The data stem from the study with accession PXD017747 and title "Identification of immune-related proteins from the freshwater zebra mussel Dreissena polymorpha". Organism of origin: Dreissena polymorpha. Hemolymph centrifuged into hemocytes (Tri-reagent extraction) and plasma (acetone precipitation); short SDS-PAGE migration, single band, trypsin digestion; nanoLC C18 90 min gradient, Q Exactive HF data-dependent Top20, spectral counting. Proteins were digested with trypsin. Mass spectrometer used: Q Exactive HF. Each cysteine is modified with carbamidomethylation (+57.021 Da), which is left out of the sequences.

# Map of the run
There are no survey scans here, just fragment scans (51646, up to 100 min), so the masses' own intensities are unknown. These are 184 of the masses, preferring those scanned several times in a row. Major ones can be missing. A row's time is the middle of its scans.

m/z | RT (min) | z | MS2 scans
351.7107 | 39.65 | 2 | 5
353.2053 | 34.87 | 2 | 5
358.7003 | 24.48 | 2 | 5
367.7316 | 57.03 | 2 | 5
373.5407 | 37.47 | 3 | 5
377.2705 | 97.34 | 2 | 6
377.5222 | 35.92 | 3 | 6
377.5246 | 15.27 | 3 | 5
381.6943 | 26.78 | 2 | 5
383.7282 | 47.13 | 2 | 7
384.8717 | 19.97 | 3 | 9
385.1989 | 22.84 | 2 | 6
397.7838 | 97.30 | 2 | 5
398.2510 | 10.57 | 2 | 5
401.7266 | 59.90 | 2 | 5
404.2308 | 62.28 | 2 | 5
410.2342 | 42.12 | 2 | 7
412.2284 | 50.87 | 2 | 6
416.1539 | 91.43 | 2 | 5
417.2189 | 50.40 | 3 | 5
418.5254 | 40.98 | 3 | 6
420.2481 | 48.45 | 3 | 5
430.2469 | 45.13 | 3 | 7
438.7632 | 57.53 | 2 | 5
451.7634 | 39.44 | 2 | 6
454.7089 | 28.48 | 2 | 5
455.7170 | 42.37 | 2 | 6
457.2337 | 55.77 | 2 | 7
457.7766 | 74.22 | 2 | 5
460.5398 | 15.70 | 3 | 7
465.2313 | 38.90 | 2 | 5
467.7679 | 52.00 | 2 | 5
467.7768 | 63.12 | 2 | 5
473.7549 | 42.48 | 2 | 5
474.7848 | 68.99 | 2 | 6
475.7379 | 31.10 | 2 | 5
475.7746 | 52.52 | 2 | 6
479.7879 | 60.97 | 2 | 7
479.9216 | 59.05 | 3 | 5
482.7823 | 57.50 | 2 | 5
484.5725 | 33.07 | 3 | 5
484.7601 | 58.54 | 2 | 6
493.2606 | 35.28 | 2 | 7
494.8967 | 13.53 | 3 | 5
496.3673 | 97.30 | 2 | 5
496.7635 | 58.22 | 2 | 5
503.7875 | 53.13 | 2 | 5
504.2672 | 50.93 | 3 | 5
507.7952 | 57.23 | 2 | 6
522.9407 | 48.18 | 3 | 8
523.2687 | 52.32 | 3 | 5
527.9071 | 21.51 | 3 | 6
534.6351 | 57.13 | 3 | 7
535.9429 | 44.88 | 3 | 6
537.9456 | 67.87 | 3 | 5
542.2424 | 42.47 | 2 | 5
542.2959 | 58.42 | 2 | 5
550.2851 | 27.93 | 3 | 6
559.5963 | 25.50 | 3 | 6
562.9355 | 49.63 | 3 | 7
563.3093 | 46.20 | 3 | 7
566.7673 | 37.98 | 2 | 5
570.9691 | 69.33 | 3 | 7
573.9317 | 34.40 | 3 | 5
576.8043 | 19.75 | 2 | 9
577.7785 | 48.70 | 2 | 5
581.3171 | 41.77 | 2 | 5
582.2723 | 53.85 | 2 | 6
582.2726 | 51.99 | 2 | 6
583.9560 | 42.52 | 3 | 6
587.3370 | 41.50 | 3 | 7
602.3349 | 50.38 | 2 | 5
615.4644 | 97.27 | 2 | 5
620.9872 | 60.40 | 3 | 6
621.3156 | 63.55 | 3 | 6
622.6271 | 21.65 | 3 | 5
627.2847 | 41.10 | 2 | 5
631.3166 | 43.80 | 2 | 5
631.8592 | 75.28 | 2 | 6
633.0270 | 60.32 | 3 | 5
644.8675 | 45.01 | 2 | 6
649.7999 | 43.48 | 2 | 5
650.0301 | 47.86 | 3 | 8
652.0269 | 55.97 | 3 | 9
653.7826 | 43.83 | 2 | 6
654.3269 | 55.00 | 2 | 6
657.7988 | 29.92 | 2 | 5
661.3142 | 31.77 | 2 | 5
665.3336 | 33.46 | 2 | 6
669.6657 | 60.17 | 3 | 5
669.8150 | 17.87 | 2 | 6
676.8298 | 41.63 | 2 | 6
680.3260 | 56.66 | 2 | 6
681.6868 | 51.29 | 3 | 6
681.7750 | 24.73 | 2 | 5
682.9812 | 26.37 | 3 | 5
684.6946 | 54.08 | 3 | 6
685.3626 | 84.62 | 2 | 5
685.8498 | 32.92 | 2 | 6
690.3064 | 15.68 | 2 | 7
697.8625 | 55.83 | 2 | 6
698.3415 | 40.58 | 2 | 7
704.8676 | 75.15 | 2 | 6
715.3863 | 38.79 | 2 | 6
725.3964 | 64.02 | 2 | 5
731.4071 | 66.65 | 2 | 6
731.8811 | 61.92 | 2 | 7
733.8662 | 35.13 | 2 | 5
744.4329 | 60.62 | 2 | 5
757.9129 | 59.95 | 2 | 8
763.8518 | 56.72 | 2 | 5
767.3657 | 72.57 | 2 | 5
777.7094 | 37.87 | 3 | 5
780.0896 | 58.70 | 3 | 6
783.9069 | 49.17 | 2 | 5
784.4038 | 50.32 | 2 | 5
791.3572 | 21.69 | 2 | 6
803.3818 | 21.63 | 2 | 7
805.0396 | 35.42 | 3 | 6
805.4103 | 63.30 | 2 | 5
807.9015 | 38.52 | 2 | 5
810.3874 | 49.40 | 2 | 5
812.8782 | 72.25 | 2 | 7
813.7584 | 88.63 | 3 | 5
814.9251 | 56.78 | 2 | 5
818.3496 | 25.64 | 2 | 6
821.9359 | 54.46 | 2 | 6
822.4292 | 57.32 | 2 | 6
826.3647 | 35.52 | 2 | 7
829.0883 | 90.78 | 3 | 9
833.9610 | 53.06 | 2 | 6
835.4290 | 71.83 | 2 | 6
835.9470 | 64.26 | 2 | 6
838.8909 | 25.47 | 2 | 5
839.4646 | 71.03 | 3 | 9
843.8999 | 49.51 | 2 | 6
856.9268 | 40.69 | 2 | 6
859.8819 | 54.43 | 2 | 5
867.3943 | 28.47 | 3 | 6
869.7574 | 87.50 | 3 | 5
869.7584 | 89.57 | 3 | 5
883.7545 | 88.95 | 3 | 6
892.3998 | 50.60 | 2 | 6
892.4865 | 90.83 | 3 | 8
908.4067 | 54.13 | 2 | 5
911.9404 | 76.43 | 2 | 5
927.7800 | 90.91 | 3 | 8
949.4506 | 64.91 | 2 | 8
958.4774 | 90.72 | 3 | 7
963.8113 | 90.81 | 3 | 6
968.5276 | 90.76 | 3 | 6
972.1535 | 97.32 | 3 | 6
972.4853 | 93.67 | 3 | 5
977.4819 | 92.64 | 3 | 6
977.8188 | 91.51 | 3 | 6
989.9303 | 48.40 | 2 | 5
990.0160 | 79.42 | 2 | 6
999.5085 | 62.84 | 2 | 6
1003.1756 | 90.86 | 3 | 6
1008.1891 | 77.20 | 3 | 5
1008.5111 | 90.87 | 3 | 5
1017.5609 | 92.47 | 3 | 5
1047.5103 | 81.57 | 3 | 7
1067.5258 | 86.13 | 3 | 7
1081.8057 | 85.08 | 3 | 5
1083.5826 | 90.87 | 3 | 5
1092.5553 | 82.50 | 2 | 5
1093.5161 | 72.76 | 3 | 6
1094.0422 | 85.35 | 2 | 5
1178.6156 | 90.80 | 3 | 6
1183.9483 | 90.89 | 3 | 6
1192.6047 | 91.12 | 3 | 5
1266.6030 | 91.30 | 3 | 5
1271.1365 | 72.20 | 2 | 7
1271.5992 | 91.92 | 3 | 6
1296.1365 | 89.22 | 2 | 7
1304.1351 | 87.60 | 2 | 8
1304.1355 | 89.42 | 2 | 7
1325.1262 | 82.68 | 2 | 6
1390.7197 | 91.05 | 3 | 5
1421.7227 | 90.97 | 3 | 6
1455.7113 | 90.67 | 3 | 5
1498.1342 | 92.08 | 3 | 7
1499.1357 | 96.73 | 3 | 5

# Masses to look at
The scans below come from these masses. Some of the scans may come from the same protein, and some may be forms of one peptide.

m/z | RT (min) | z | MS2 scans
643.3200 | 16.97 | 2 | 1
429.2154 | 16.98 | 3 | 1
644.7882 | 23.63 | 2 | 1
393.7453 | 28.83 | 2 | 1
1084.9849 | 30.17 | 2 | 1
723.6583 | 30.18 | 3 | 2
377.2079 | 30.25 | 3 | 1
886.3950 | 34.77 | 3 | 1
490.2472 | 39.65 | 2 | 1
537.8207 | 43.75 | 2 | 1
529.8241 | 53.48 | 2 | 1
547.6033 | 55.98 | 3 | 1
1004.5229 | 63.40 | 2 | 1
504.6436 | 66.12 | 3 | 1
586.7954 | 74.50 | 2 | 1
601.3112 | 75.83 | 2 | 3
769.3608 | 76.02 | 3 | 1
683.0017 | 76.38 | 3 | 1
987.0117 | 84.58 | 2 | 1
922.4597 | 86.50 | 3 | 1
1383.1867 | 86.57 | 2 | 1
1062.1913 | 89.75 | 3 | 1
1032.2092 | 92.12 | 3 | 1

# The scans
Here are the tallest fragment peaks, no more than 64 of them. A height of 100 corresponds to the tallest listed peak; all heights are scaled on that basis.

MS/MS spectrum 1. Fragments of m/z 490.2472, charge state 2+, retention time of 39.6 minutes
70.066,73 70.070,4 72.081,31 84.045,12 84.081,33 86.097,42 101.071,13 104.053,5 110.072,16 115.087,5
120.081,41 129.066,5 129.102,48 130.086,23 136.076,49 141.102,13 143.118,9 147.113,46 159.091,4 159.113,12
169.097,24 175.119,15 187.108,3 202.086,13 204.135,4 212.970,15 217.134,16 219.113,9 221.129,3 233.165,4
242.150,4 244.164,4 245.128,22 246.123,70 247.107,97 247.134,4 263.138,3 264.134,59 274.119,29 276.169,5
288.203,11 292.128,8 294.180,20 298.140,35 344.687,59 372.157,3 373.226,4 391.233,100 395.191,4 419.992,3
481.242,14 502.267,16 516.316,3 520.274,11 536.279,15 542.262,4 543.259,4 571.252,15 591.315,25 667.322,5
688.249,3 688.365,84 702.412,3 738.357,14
Marked peaks: 147.113 is y1 +K, 294.180 is y2 +F, 391.233 is y3 +P, 520.274 is y4 +E, 591.315 is y5 +A, 688.365 is y6 +P, 344.687 is y6(2+), 292.128 is b2 +QY, 129.102 is y1-18, 130.086 is y1-17, 276.169 is y2-18, 502.267 is y4-18, 274.119 is b2-18, 372.157 is b3-17, 571.252 is b5-18, 101.071 is a1, 264.134 is a2, 481.242 is precursor-18(2+), 141.102 is int. PA-28, 169.097 is int. PA, 217.134 is int. PF-28, 245.128 is int. PF, 298.140 is int. PAE, 395.191 is int. PAEP, 542.262 is int. PAEPF, 70.066 is immonium P, 84.045 is immonium E-18, 84.081 is immonium K-17, 120.081 is immonium F, 136.076 is immonium Y
Candidate: QYPAEPFK, probability 99%
Likely co-fragmented peptide: AAVAMPYTR/2 at m/z 490.26, with 175.119 is y1, 242.150 is b3, 536.279 is y4, 667.322 is y5, 738.357 is y6

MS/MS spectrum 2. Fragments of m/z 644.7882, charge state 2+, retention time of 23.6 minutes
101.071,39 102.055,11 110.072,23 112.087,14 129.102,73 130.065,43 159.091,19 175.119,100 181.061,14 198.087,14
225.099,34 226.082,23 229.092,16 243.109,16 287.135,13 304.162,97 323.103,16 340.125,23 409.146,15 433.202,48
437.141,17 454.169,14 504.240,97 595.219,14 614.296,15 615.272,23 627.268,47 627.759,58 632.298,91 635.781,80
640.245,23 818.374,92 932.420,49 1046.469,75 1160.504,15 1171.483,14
Marked peaks: 175.119 is y1 +R, 304.162 is y2 +E, 433.202 is y3 +E, 504.240 is y4 +A, 632.298 is y5 +Q, 818.374 is y6 +W, 932.420 is y7 +N, 1046.469 is y8 +N, 1160.504 is y9 +N, 243.109 is b2 +QN, 287.135 is y2-17, 615.272 is y5-17, 225.099 is b2-18, 226.082 is b2-17, 340.125 is b3-17, 454.169 is b4-17, 640.245 is b5-17, 101.071 is a1, 635.781 is precursor-18(2+), 229.092 is int. NN, 102.055 is immonium E, 112.087 is immonium R-17, 159.091 is immonium W
Candidate: QNNNWQAEER, probability 99%

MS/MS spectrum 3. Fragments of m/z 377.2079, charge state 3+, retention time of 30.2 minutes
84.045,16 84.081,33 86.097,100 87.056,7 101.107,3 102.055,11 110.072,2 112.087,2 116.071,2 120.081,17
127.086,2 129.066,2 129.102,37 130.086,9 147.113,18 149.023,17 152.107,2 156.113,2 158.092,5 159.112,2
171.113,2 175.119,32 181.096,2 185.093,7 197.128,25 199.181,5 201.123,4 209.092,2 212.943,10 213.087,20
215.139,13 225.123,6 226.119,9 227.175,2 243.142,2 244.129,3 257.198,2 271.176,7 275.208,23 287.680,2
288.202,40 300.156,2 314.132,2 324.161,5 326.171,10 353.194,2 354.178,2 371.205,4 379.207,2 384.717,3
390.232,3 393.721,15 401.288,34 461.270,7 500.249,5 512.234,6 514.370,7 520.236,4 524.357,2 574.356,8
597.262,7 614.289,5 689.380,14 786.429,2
Marked peaks: 147.113 is y1 +K, 275.208 is y2 +K, 390.232 is y3 +D, 461.270 is y4 +A, 574.356 is y5 +L, 287.680 is y5(2+), 689.380 is y6 +D, 786.429 is y7 +P, 393.721 is y7(2+), 129.102 is y1-18, 130.086 is y1-17, 257.198 is y2-18, 384.717 is y7-18(2+), 225.123 is b2-18, 326.171 is b3-18, 102.055 is a1, 215.139 is a2, 371.205 is precursor-18(3+), 300.156 is int. DLA, 314.132 is int. TPD, 512.234 is int. PDLAD, 84.045 is immonium E-18, 84.081 is immonium K-17, 86.097 is immonium L/I, 101.107 is immonium K
Candidate: ELTPDLADKK, probability 99%

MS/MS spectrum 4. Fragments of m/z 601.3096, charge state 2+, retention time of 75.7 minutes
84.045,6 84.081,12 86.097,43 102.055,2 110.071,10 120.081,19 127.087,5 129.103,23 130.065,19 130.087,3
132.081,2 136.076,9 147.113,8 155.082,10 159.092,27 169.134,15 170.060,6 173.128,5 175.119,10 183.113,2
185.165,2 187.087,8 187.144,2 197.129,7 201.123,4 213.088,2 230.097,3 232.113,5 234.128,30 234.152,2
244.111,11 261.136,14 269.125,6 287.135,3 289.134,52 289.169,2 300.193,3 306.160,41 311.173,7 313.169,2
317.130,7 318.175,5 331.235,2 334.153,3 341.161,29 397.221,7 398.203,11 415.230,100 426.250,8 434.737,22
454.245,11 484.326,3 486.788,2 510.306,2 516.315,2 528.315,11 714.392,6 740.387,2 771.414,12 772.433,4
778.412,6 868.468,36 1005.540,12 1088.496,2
Marked peaks: 147.113 is y1 +K, 318.175 is y3 +GN, 415.230 is y4 +P, 528.315 is y5 +L, 714.392 is y6 +W, 771.414 is y7 +G, 868.468 is y8 +P, 434.737 is y8(2+), 334.153 is b2 +WF, 129.103 is y1-18, 130.087 is y1-17, 397.221 is y4-18, 398.203 is y4-17, 306.160 is a2, 127.087 is int. PG-28, 155.082 is int. PG, 269.125 is int. PGN, 341.161 is int. PGW, 454.245 is int. PGWL, 84.081 is immonium K-17, 86.097 is immonium L/I, 120.081 is immonium F, 159.092 is immonium W
Candidate: WFPGWLPGNK, probability 99%

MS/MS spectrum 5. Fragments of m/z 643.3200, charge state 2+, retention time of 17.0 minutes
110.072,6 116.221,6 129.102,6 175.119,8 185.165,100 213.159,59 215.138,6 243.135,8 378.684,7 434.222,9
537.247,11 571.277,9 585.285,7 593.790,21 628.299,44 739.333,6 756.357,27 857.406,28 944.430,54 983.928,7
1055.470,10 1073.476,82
Marked peaks: 175.119 is y1 +R, 434.222 is y3 +QM, 571.277 is y4 +H, 628.299 is y5 +G, 756.357 is y6 +Q, 378.684 is y6(2+), 857.406 is y7 +T, 944.430 is y8 +S, 1073.476 is y9 +E, 537.247 is y9(2+), 593.790 is y10(2+) +L, 213.159 is b2 +VL, 739.333 is y6-17, 1055.470 is y9-18, 185.165 is a2, 215.138 is int. LE-28, 243.135 is int. LE, 110.072 is immonium H
Candidate: VLESTQGHQMR, probability 99%

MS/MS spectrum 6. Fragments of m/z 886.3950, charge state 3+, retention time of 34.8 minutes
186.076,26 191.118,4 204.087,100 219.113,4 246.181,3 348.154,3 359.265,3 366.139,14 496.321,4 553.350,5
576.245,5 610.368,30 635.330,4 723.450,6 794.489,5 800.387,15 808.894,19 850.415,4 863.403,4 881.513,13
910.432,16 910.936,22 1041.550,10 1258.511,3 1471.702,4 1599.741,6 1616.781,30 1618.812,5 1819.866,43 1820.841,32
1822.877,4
Marked peaks: 246.181 is y2 +VK, 359.265 is y3 +L, 496.321 is y4 +H, 553.350 is y5 +G, 610.368 is y6 +G, 723.450 is y7 +I, 794.489 is y8 +A, 881.513 is y9 +S, 1041.550 is y10 +C, 635.330 is y12(2+) +NN, 219.113 is b2 +FA, 348.154 is b3 +E, 576.245 is b5 +NN, 1258.511 is b12, 191.118 is a2, 186.076 is ox HexNAc-H2O, 204.087 is ox HexNAc, 366.139 is ox HexHexNAc, 808.894 is Y0(2+), 910.432 is Y1(2+), 1616.781 is Y0, 1819.866 is Y1, 910.936 is Y1(2+) isotope
Candidate: FAENNCSAIGGHLVK carrying about 1038 Da of N-glycan of unsettled composition, taking the precursor as the M+2 isotope peak, probability 90%

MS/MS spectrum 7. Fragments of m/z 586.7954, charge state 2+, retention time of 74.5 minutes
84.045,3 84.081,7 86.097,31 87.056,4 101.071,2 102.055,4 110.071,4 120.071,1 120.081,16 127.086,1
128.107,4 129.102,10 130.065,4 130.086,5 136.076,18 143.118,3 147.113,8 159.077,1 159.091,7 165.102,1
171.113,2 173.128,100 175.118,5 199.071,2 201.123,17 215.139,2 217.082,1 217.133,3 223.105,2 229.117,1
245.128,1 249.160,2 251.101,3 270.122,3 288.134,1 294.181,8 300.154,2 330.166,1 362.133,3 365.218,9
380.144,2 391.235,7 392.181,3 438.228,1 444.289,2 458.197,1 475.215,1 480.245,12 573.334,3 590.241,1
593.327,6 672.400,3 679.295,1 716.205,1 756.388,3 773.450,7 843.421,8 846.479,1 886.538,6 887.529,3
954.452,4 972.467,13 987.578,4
Marked peaks: 147.113 is y1 +K, 294.181 is y2 +F, 365.218 is y3 +A, 480.245 is y4 +D, 593.327 is y5 +I, 756.388 is y6 +Y, 843.421 is y7 +S, 972.467 is y8 +E, 201.123 is b2 +SI, 330.166 is b3 +E, 129.102 is y1-18, 130.086 is y1-17, 954.452 is y8-18, 173.128 is a2, 199.071 is int. ES-18, 217.082 is int. ES, 223.105 is int. SY-28, 229.117 is int. ID, 251.101 is int. SY, 300.154 is int. IDA, 362.133 is int. ESY-18, 380.144 is int. ESY, 392.181 is int. YID, 84.045 is immonium E-18, 84.081 is immonium K-17, 86.097 is immonium L/I, 102.055 is immonium E, 120.081 is immonium F, 136.076 is immonium Y
Candidate: SIESYIDAFK, probability 99%

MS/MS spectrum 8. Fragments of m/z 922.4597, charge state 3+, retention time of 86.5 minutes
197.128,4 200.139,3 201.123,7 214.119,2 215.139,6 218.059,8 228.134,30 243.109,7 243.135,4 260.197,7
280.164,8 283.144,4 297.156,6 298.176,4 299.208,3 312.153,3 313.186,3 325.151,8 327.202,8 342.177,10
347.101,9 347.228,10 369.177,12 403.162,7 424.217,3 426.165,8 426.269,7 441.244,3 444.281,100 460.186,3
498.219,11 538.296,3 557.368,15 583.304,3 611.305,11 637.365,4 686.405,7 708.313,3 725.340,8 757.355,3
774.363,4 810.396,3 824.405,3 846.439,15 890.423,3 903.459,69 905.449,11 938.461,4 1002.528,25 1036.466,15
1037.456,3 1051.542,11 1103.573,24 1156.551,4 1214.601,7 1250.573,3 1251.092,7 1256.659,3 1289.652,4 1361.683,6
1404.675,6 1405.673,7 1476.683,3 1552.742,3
Marked peaks: 260.197 is y2 +LK, 347.228 is y3 +S, 444.281 is y4 +P, 557.368 is y5 +L, 686.405 is y6 +E, 846.439 is y7 +C, 903.459 is y8 +G, 1002.528 is y9 +V, 1103.573 is y10 +T, 1289.652 is y11 +W, 1404.675 is y12 +D, 228.134 is b3 +GAV, 327.202 is b4 +V, 441.244 is b5 +N, 538.296 is b6 +P, 637.365 is b7 +V, 938.461 is b10 +GDE, 1051.542 is b11 +I, 1214.601 is b12 +Y, 1361.683 is b13 +F, 1476.683 is b14 +D, 426.269 is y4-18, 905.449 is y15-18(2+), 424.217 is b5-17, 200.139 is a3, 299.208 is a4, 197.128 is int. PV, 201.123 is int. TV, 214.119 is int. VN, 215.139 is int. EI-28, 218.059 is int. GC, 243.135 is int. EI, 280.164 is int. LPS-18, 298.176 is int. LPS, 313.186 is int. VVN, 347.101 is int. GCE, 369.177 is int. PVGD, 403.162 is int. DWT, 426.165 is int. YFD, 460.186 is int. GCEL, 498.219 is int. PVGDE, 611.305 is int. PVGDEI, 1405.673 is y12 isotope
Candidate: GAVVNPVGDEIYFDWTVGCELPSLK, probability 90%

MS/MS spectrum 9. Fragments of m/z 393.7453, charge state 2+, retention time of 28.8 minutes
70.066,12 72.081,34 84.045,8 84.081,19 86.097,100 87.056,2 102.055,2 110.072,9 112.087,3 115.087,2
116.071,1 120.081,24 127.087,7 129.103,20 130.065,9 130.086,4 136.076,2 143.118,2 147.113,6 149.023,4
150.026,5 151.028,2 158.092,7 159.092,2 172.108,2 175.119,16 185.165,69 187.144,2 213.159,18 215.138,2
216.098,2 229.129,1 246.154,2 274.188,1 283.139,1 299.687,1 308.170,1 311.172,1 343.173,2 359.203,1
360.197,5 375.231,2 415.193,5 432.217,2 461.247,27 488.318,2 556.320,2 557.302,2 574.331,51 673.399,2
Marked peaks: -
Candidate: unknown

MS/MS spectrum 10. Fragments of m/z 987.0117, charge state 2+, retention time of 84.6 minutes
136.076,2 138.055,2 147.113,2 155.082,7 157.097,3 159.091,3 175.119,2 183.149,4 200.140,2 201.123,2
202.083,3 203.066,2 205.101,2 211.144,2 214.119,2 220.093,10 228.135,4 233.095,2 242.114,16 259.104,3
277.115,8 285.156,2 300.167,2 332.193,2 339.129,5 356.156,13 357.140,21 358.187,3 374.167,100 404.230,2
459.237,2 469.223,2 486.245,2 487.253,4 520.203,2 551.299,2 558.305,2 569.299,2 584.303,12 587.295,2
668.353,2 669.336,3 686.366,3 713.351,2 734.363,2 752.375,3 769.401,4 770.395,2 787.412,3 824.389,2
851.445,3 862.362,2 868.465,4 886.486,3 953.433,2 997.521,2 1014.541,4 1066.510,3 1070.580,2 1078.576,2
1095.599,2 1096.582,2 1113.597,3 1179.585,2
Marked peaks: 220.093 is y2 +SN, 277.115 is y3 +G, 374.167 is y4 +P, 487.253 is y5 +L, 584.303 is y6 +P, 713.351 is y7 +E, 201.123 is b2 +VT, 558.305 is b4 +WK[+43.0058], 686.366 is b5 +Q, 787.412 is b6 +T, 886.486 is b7 +V, 1014.541 is b8 +Q, 1113.597 is b9 +V, 202.083 is y2-18, 203.066 is y2-17, 259.104 is y3-18, 356.156 is y4-18, 357.140 is y4-17, 668.353 is b5-18, 669.336 is b5-17, 769.401 is b6-18, 770.395 is b6-17, 868.465 is b7-18, 997.521 is b8-17, 1095.599 is b9-18, 1096.582 is b9-17, 155.082 is int. PG, 183.149 is int. PL-28, 200.140 is int. VQ-28, 211.144 is int. PL, 228.135 is int. VQ, 242.114 is int. PGS, 300.167 is int. K[+43.0058]Q, 358.187 is int. WK[+43.0058], 459.237 is int. TWK[+43.0058], 486.245 is int. WK[+43.0058]Q, 587.295 is int. TWK[+43.0058]Q, 159.091 is immonium W
Candidate: VTWK[+43.0058]QTVQVFEPLPGSN, probability 85%

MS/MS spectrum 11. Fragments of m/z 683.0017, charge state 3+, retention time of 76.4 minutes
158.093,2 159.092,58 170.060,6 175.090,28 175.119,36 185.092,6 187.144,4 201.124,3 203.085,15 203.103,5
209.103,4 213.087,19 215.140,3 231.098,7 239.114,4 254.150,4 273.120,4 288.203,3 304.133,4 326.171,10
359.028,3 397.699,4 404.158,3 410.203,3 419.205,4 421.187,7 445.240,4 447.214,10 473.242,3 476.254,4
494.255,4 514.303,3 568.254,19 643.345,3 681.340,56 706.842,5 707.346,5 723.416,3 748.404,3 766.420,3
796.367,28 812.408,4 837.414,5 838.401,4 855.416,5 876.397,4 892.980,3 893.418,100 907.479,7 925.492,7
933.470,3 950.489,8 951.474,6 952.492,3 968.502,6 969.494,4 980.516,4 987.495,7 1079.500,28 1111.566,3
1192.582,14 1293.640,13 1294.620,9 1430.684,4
Marked peaks: -
Candidate: unknown

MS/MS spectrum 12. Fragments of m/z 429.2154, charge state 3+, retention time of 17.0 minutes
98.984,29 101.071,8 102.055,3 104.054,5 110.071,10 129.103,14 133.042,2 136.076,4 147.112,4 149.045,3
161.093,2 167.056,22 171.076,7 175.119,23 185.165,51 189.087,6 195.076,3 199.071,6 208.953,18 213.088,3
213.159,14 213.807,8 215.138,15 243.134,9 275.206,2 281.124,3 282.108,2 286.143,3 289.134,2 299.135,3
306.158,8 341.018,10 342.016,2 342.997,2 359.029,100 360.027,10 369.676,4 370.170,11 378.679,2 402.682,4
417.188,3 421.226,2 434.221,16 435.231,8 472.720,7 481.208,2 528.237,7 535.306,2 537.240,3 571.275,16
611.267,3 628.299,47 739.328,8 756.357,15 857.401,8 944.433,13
Same neutral mass as scan 5, in a different charge state and at about the same time. The peaks in common include scan 5's y3, y4, y5, y6, y6(2+), y7, y8 and y9(2+).
Marked peaks: 175.119 is y1 +R, 306.158 is y2 +M, 434.221 is y3 +Q, 571.275 is y4 +H, 286.143 is y4(2+), 628.299 is y5 +G, 756.357 is y6 +Q, 378.679 is y6(2+), 857.401 is y7 +T, 944.433 is y8 +S, 472.720 is y8(2+), 537.240 is y9(2+) +E, 213.159 is b2 +VL, 289.134 is y2-17, 417.188 is y3-17, 611.267 is y5-17, 739.328 is y6-17, 370.170 is y6-17(2+), 528.237 is y9-18(2+), 185.165 is a2, 161.093 is int. ST-28, 171.076 is int. ST-18, 189.087 is int. ST, 215.138 is int. LE-28, 243.134 is int. LE, 101.071 is immonium Q, 102.055 is immonium E, 104.054 is immonium M, 110.071 is immonium H
Candidate: VLESTQGHQMR, probability 99%

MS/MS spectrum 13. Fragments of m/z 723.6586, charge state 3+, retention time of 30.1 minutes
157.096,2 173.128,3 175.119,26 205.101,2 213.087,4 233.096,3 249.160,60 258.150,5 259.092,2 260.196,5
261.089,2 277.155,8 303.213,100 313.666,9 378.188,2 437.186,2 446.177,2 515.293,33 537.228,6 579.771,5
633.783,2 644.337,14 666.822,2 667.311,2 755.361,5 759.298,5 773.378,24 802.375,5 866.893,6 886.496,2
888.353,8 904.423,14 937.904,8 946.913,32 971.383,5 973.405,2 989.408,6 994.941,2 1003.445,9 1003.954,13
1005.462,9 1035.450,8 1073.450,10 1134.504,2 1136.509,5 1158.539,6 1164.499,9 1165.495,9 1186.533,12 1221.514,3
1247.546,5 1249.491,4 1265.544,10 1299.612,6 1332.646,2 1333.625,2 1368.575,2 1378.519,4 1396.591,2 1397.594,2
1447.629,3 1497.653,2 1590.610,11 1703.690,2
Marked peaks: 175.119 is y1 +R, 303.213 is y2 +K, 515.293 is y4 +PD, 258.150 is y4(2+), 644.337 is y5 +E, 773.378 is y6 +E, 904.423 is y7 +M, 1005.462 is y8 +T, 1134.504 is y9 +E, 1447.629 is y12 +PSE, 802.375 is y13(2+) +R, 866.893 is y14(2+) +E, 946.913 is y15(2+) +C, 1003.445 is y16(2+) +L, 277.155 is b2 +YL, 437.186 is b3 +C, 1035.450 is b8, 1164.499 is b9 +E, 1265.544 is b10 +T, 1396.591 is b11 +M, 313.666 is y5-18(2+), 755.361 is y6-18, 378.188 is y6-18(2+), 937.904 is y15-18(2+), 994.941 is y16-17(2+), 1247.546 is b10-18, 989.408 is b16-17(2+), 249.160 is a2, 1136.509 is a9, 205.101 is int. TM-28, 213.087 is int. PD, 233.096 is int. TM, 259.092 is int. EE, 261.089 is int. ME, 1003.954 is y16(2+) isotope, 1165.495 is b9 isotope, 1397.594 is b11 isotope
Candidate: YLCERPSEETMEEPDKR, probability 99%

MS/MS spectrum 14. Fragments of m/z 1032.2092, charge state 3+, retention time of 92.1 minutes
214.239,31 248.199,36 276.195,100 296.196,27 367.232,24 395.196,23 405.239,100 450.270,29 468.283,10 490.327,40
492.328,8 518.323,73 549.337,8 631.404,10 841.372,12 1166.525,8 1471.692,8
Marked peaks: -
Candidate: no reliable match

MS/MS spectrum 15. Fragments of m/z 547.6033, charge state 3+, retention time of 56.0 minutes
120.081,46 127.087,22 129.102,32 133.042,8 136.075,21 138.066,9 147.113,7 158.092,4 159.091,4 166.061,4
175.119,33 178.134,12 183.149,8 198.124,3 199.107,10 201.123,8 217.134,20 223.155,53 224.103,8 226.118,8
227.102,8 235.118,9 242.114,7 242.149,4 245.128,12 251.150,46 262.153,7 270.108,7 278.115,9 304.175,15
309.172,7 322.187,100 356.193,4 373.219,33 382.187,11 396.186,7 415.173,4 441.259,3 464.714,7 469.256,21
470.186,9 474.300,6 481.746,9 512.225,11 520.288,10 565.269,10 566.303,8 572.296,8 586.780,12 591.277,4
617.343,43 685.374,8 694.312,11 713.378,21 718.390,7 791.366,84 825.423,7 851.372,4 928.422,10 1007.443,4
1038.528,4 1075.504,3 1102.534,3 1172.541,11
Marked peaks: 175.119 is y1 +R, 565.269 is y4 +QDF, 694.312 is y5 +E, 791.366 is y6 +P, 396.186 is y6(2+), 928.422 is y7 +H, 464.714 is y7(2+), 1075.504 is y8 +F, 1172.541 is y9 +P, 586.780 is y9(2+), 251.150 is b2 +HL, 322.187 is b3 +A, 469.256 is b4 +F, 566.303 is b5 +P, 713.378 is b6 +F, 158.092 is y1-17, 304.175 is b3-18, 223.155 is a2, 441.259 is a4, 199.107 is int. PE-28, 217.134 is int. FP-28, 227.102 is int. PE, 235.118 is int. HP, 245.128 is int. FP, 382.187 is int. PFH, 470.186 is int. PEQD, 120.081 is immonium F
Candidate: HLAFPFHPEQDFR, probability 99%
Likely co-fragmented peptide: DKLSM[+15.9949]FGETPFPTR/3 at m/z 547.94, with 373.219 is y3, 520.288 is y4, 591.277 is b5, 617.343 is y5, 718.390 is y6

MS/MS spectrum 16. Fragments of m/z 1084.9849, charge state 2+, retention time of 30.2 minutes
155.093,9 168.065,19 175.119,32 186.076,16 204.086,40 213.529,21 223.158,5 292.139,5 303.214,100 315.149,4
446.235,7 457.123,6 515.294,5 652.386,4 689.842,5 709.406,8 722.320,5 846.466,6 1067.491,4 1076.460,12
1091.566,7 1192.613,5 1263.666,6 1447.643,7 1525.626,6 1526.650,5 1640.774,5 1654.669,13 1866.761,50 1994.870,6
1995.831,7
The same neutral mass as scan 13, at another charge and at about the same time. The peaks in common include that scan's y1, y2, y4 and y12.
Marked peaks: 175.119 is y1 +R, 303.214 is y2 +K, 515.294 is y4 +PD, 1447.643 is y12, 722.320 is b5, 1525.626 is b12, 1654.669 is b13 +E, 1866.761 is b15 +PD, 1994.870 is b16 +K, 1076.460 is precursor-17(2+)
Candidate: YLCERPSEETMEEPDKR, probability 90%

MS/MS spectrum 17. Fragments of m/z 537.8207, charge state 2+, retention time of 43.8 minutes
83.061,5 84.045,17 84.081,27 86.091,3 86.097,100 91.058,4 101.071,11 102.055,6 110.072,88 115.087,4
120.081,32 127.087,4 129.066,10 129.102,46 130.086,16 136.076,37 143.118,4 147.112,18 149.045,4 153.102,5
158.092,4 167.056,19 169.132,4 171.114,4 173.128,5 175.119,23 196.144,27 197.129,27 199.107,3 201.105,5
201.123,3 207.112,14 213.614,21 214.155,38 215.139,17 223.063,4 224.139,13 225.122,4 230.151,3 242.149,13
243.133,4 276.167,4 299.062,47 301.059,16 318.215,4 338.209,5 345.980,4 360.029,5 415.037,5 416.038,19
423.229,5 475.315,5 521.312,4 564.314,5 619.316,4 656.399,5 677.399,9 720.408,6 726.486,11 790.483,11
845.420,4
Marked peaks: 147.112 is y1 +K, 318.215 is y2 +K[+43.0058], 564.314 is y4 +VM[+15.9949], 720.408 is y6 +GV, 242.149 is b2 +QI, 129.102 is y1-18, 130.086 is y1-17, 224.139 is b2-18, 225.122 is b2-17, 338.209 is b3-17, 101.071 is a1, 214.155 is a2, 84.045 is immonium Q-17, 84.081 is immonium K-17, 86.097 is immonium L/I
Candidate: QILGVVM[+15.9949]K[+43.0058]K, probability 75%

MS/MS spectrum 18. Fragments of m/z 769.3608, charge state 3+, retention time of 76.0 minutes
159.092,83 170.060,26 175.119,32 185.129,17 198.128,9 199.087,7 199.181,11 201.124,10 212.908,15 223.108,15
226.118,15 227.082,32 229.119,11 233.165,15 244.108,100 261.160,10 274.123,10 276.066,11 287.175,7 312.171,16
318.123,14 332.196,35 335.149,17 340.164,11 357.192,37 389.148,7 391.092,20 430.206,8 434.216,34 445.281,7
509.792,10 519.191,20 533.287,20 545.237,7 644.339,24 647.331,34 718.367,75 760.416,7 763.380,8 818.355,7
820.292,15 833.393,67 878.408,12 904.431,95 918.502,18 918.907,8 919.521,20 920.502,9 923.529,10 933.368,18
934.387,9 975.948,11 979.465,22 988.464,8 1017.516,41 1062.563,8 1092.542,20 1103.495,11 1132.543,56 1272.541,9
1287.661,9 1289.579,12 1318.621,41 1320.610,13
Marked peaks: 175.119 is y1 +R, 335.149 is y2 +C, 434.216 is y3 +V, 533.287 is y4 +V, 647.331 is y5 +N, 718.367 is y6 +A, 833.393 is y7 +D, 904.431 is y8 +A, 1017.516 is y9 +I, 1132.543 is y10 +D, 1318.621 is y11 +W, 918.907 is y15(2+), 244.108 is b2 +WG, 357.192 is b3 +I, 988.464 is b8, 318.123 is y2-17, 1272.541 is b10-17, 185.129 is int. IA, 201.124 is int. DI-28, 229.119 is int. DI, 274.123 is int. IC, 276.066 is int. CD, 389.148 is int. ICD, 391.092 is int. CDD, 430.206 is int. DKW, 519.191 is int. CDDK, 545.237 is int. DDKW, 159.092 is immonium W
Candidate: WGIICDDKWDIADANVVCR, probability 99%

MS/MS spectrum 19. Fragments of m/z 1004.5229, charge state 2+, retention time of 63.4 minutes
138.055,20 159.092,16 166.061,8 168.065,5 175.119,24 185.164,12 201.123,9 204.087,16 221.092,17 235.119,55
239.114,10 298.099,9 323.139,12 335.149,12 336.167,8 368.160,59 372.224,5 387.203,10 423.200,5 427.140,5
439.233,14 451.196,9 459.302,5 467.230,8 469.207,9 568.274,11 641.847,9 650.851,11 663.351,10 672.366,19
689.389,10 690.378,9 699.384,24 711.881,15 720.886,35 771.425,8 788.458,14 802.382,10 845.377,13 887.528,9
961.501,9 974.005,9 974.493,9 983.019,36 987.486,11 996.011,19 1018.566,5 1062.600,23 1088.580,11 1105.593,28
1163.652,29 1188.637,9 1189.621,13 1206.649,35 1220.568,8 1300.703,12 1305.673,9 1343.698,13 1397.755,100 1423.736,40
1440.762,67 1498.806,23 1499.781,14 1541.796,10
Marked peaks: -
Candidate: no peptide assigned

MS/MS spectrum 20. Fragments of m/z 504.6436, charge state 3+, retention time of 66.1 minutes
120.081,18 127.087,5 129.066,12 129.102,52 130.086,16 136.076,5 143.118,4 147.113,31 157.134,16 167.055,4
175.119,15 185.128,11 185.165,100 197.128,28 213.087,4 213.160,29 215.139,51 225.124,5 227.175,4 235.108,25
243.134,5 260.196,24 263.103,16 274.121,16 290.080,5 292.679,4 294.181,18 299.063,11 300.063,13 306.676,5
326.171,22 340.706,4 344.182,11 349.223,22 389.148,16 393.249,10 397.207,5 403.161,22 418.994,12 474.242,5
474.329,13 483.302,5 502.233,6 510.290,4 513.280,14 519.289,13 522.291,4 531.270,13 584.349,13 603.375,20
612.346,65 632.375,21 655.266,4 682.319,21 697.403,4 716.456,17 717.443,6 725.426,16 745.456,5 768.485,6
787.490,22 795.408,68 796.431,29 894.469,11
Marked peaks: 147.113 is y1 +K, 260.196 is y2 +L, 474.329 is y4 +TL, 603.375 is y5 +E, 716.456 is y6 +L, 787.490 is y7 +A, 213.160 is b2 +VI, 483.302 is b4 +RN, 612.346 is b5 +E, 306.676 is b5(2+), 725.426 is b6 +L, 129.102 is y1-18, 130.086 is y1-17, 185.165 is a2, 584.349 is a5, 326.171 is int. LET-18, 344.182 is int. LET, 513.280 is int. IRNE
Candidate: VIRNELALETLLK, probability 99%

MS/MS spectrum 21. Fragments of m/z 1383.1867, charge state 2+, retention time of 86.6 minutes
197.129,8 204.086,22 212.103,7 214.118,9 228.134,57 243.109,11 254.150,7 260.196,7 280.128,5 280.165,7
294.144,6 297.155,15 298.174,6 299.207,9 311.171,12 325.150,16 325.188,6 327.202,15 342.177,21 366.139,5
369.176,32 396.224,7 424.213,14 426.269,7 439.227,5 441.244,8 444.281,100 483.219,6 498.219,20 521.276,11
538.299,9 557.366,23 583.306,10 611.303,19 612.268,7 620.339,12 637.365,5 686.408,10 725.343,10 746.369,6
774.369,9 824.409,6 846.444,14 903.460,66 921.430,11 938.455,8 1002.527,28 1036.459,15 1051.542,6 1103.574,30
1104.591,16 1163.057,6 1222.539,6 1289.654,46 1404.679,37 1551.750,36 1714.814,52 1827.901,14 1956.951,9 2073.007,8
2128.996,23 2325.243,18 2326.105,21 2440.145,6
The same neutral mass as scan 8, at another charge and at about the same time. Recurring here: scan 8's y5, y6, y7, y8, y9, y10, y11 and y12.
Marked peaks: 260.196 is y2 +LK, 444.281 is y4 +PS, 557.366 is y5 +L, 686.408 is y6 +E, 846.444 is y7 +C, 903.460 is y8 +G, 1002.527 is y9 +V, 1103.574 is y10 +T, 1289.654 is y11 +W, 1404.679 is y12 +D, 1551.750 is y13 +F, 1714.814 is y14 +Y, 1827.901 is y15 +I, 1956.951 is y16 +E, 2128.996 is y18 +GD, 1163.057 is y20(2+) +PV, 228.134 is b3 +GAV, 327.202 is b4 +V, 441.244 is b5 +N, 538.299 is b6 +P, 637.365 is b7 +V, 938.455 is b10 +GDE, 1051.542 is b11 +I, 426.269 is y4-18, 521.276 is b6-17, 620.339 is b7-17, 921.430 is b10-17, 299.207 is a4, 197.129 is int. PV, 212.103 is int. NP, 214.118 is int. VN, 254.150 is int. PVG, 280.165 is int. LPS-18, 298.174 is int. LPS, 311.171 is int. VNP, 369.176 is int. PVGD, 498.219 is int. PVGDE, 611.303 is int. PVGDEI
Candidate: GAVVNPVGDEIYFDWTVGCELPSLK, probability 90%

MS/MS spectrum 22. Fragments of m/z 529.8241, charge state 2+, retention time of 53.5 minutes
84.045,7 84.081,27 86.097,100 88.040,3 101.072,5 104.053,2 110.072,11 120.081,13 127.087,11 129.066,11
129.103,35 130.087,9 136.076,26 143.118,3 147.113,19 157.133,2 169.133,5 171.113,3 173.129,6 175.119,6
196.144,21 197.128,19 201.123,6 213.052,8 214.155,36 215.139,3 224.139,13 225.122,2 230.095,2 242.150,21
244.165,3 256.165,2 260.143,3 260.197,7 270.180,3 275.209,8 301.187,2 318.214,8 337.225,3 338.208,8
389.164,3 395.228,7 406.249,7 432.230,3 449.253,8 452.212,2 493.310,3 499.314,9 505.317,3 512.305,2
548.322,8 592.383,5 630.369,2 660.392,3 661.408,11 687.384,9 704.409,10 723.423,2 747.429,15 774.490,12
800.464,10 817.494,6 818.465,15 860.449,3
Marked peaks: 147.113 is y1 +K, 318.214 is y2 +K[+43.0058], 449.253 is y3 +M, 548.322 is y4 +V, 704.409 is y6 +GV, 817.494 is y7 +L, 242.150 is b2 +QI, 129.103 is y1-18, 130.087 is y1-17, 301.187 is y2-17, 432.230 is y3-17, 630.369 is y5-17, 687.384 is y6-17, 800.464 is y7-17, 224.139 is b2-18, 225.122 is b2-17, 337.225 is b3-18, 338.208 is b3-17, 395.228 is b4-17, 493.310 is b5-18, 592.383 is b6-18, 723.423 is b7-18, 101.072 is a1, 214.155 is a2, 143.118 is int. LG-28, 171.113 is int. LG, 256.165 is int. GVV, 270.180 is int. LGV, 84.045 is immonium Q-17, 84.081 is immonium K-17, 86.097 is immonium L/I, 104.053 is immonium M
Candidate: QILGVVMK[+43.0058]K, probability 90%

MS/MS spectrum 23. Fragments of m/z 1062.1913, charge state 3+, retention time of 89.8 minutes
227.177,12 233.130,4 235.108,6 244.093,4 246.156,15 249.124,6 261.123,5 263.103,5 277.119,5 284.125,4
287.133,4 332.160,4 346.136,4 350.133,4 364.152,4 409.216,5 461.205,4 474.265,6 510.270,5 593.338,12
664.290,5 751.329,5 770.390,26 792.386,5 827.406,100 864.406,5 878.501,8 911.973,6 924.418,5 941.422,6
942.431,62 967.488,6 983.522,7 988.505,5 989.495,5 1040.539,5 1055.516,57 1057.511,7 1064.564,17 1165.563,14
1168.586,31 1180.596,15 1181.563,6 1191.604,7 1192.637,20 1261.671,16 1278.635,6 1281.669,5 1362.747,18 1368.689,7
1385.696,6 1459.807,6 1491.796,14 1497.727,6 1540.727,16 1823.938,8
Marked peaks: -
Candidate: not identified

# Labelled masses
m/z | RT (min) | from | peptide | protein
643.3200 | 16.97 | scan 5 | VLESTQGHQMR | Coactosin-like protein (A0A9D4J1C8)
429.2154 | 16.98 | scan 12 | VLESTQGHQMR | Coactosin-like protein (A0A9D4J1C8)
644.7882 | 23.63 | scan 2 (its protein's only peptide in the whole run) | QNNNWQAEER | Galectin (A0A9D4K1I6) (rests on one peptide)
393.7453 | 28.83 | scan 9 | no label | -
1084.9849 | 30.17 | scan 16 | YLCERPSEETMEEPDKR | SRCR domain-containing protein (A0A9D4LT44)
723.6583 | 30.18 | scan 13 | YLCERPSEETMEEPDKR | SRCR domain-containing protein (A0A9D4LT44)
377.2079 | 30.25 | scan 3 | ELTPDLADKK | Aspartate--tRNA ligase, cytoplasmic (A0A9D3YEV3)
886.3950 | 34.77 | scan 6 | FAENNCSAIGGHLVK carrying about 1038 Da of N-glycan of unsettled composition, taking the precursor as the M+2 isotope peak | SRCR domain-containing protein (A0A9D4LT44)
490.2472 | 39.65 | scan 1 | QYPAEPFK | Aspartate--tRNA ligase, cytoplasmic (A0A9D3YEV3)
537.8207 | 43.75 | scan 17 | QILGVVM[+15.9949]K[+43.0058]K (uncertain) | Uncharacterized protein (A0A9D4JJM3), if the peptide is right
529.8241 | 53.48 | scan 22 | QILGVVMK[+43.0058]K | Uncharacterized protein (A0A9D4JJM3)
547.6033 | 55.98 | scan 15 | HLAFPFHPEQDFR | a variant or close relative of Galectin (A0A9D4KST6)
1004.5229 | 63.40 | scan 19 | no label | -
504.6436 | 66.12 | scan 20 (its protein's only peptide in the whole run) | VIRNELALETLLK | C1q domain-containing protein (A0A9D4CXT3) (rests on one peptide)
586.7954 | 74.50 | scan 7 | SIESYIDAFK | Aspartate--tRNA ligase, cytoplasmic (A0A9D3YEV3)
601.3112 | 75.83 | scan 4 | WFPGWLPGNK | SRCR domain-containing protein (A0A9D4LT44)
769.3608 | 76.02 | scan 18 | WGIICDDKWDIADANVVCR | SRCR domain-containing protein (A0A9D4LT44)
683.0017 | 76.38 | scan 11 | no label | -
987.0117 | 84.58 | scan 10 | VTWK[+43.0058]QTVQVFEPLPGSN | Cystatin (A0A9D4CTD3)
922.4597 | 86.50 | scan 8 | GAVVNPVGDEIYFDWTVGCELPSLK | Uncharacterized protein (A0A9D4JJM3)
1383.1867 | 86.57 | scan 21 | GAVVNPVGDEIYFDWTVGCELPSLK | Uncharacterized protein (A0A9D4JJM3)
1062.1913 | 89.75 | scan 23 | no label | -
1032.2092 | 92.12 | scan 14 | no label | -

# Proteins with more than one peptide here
- Scans 1, 3 and 7: 3 peptides of Aspartate--tRNA ligase, cytoplasmic (DPMN_074193, A0A9D3YEV3). These scans cover residues 77-86, 356-363 and 476-485 of its 526 residues.
- Scans 4, 6, 13, 16 and 18: 4 peptides of SRCR domain-containing protein (DPMN_026700, A0A9D4LT44). These scans cover residues 67-85, 177-191, 275-284 and 338-354 of its 371 residues.
- Scans 8, 21 and 22: 2 peptides of Uncharacterized protein (DPMN_141142, A0A9D4JJM3). These scans cover residues 50-74 and 114-122 of its 135 residues. Scan 17 may belong here too.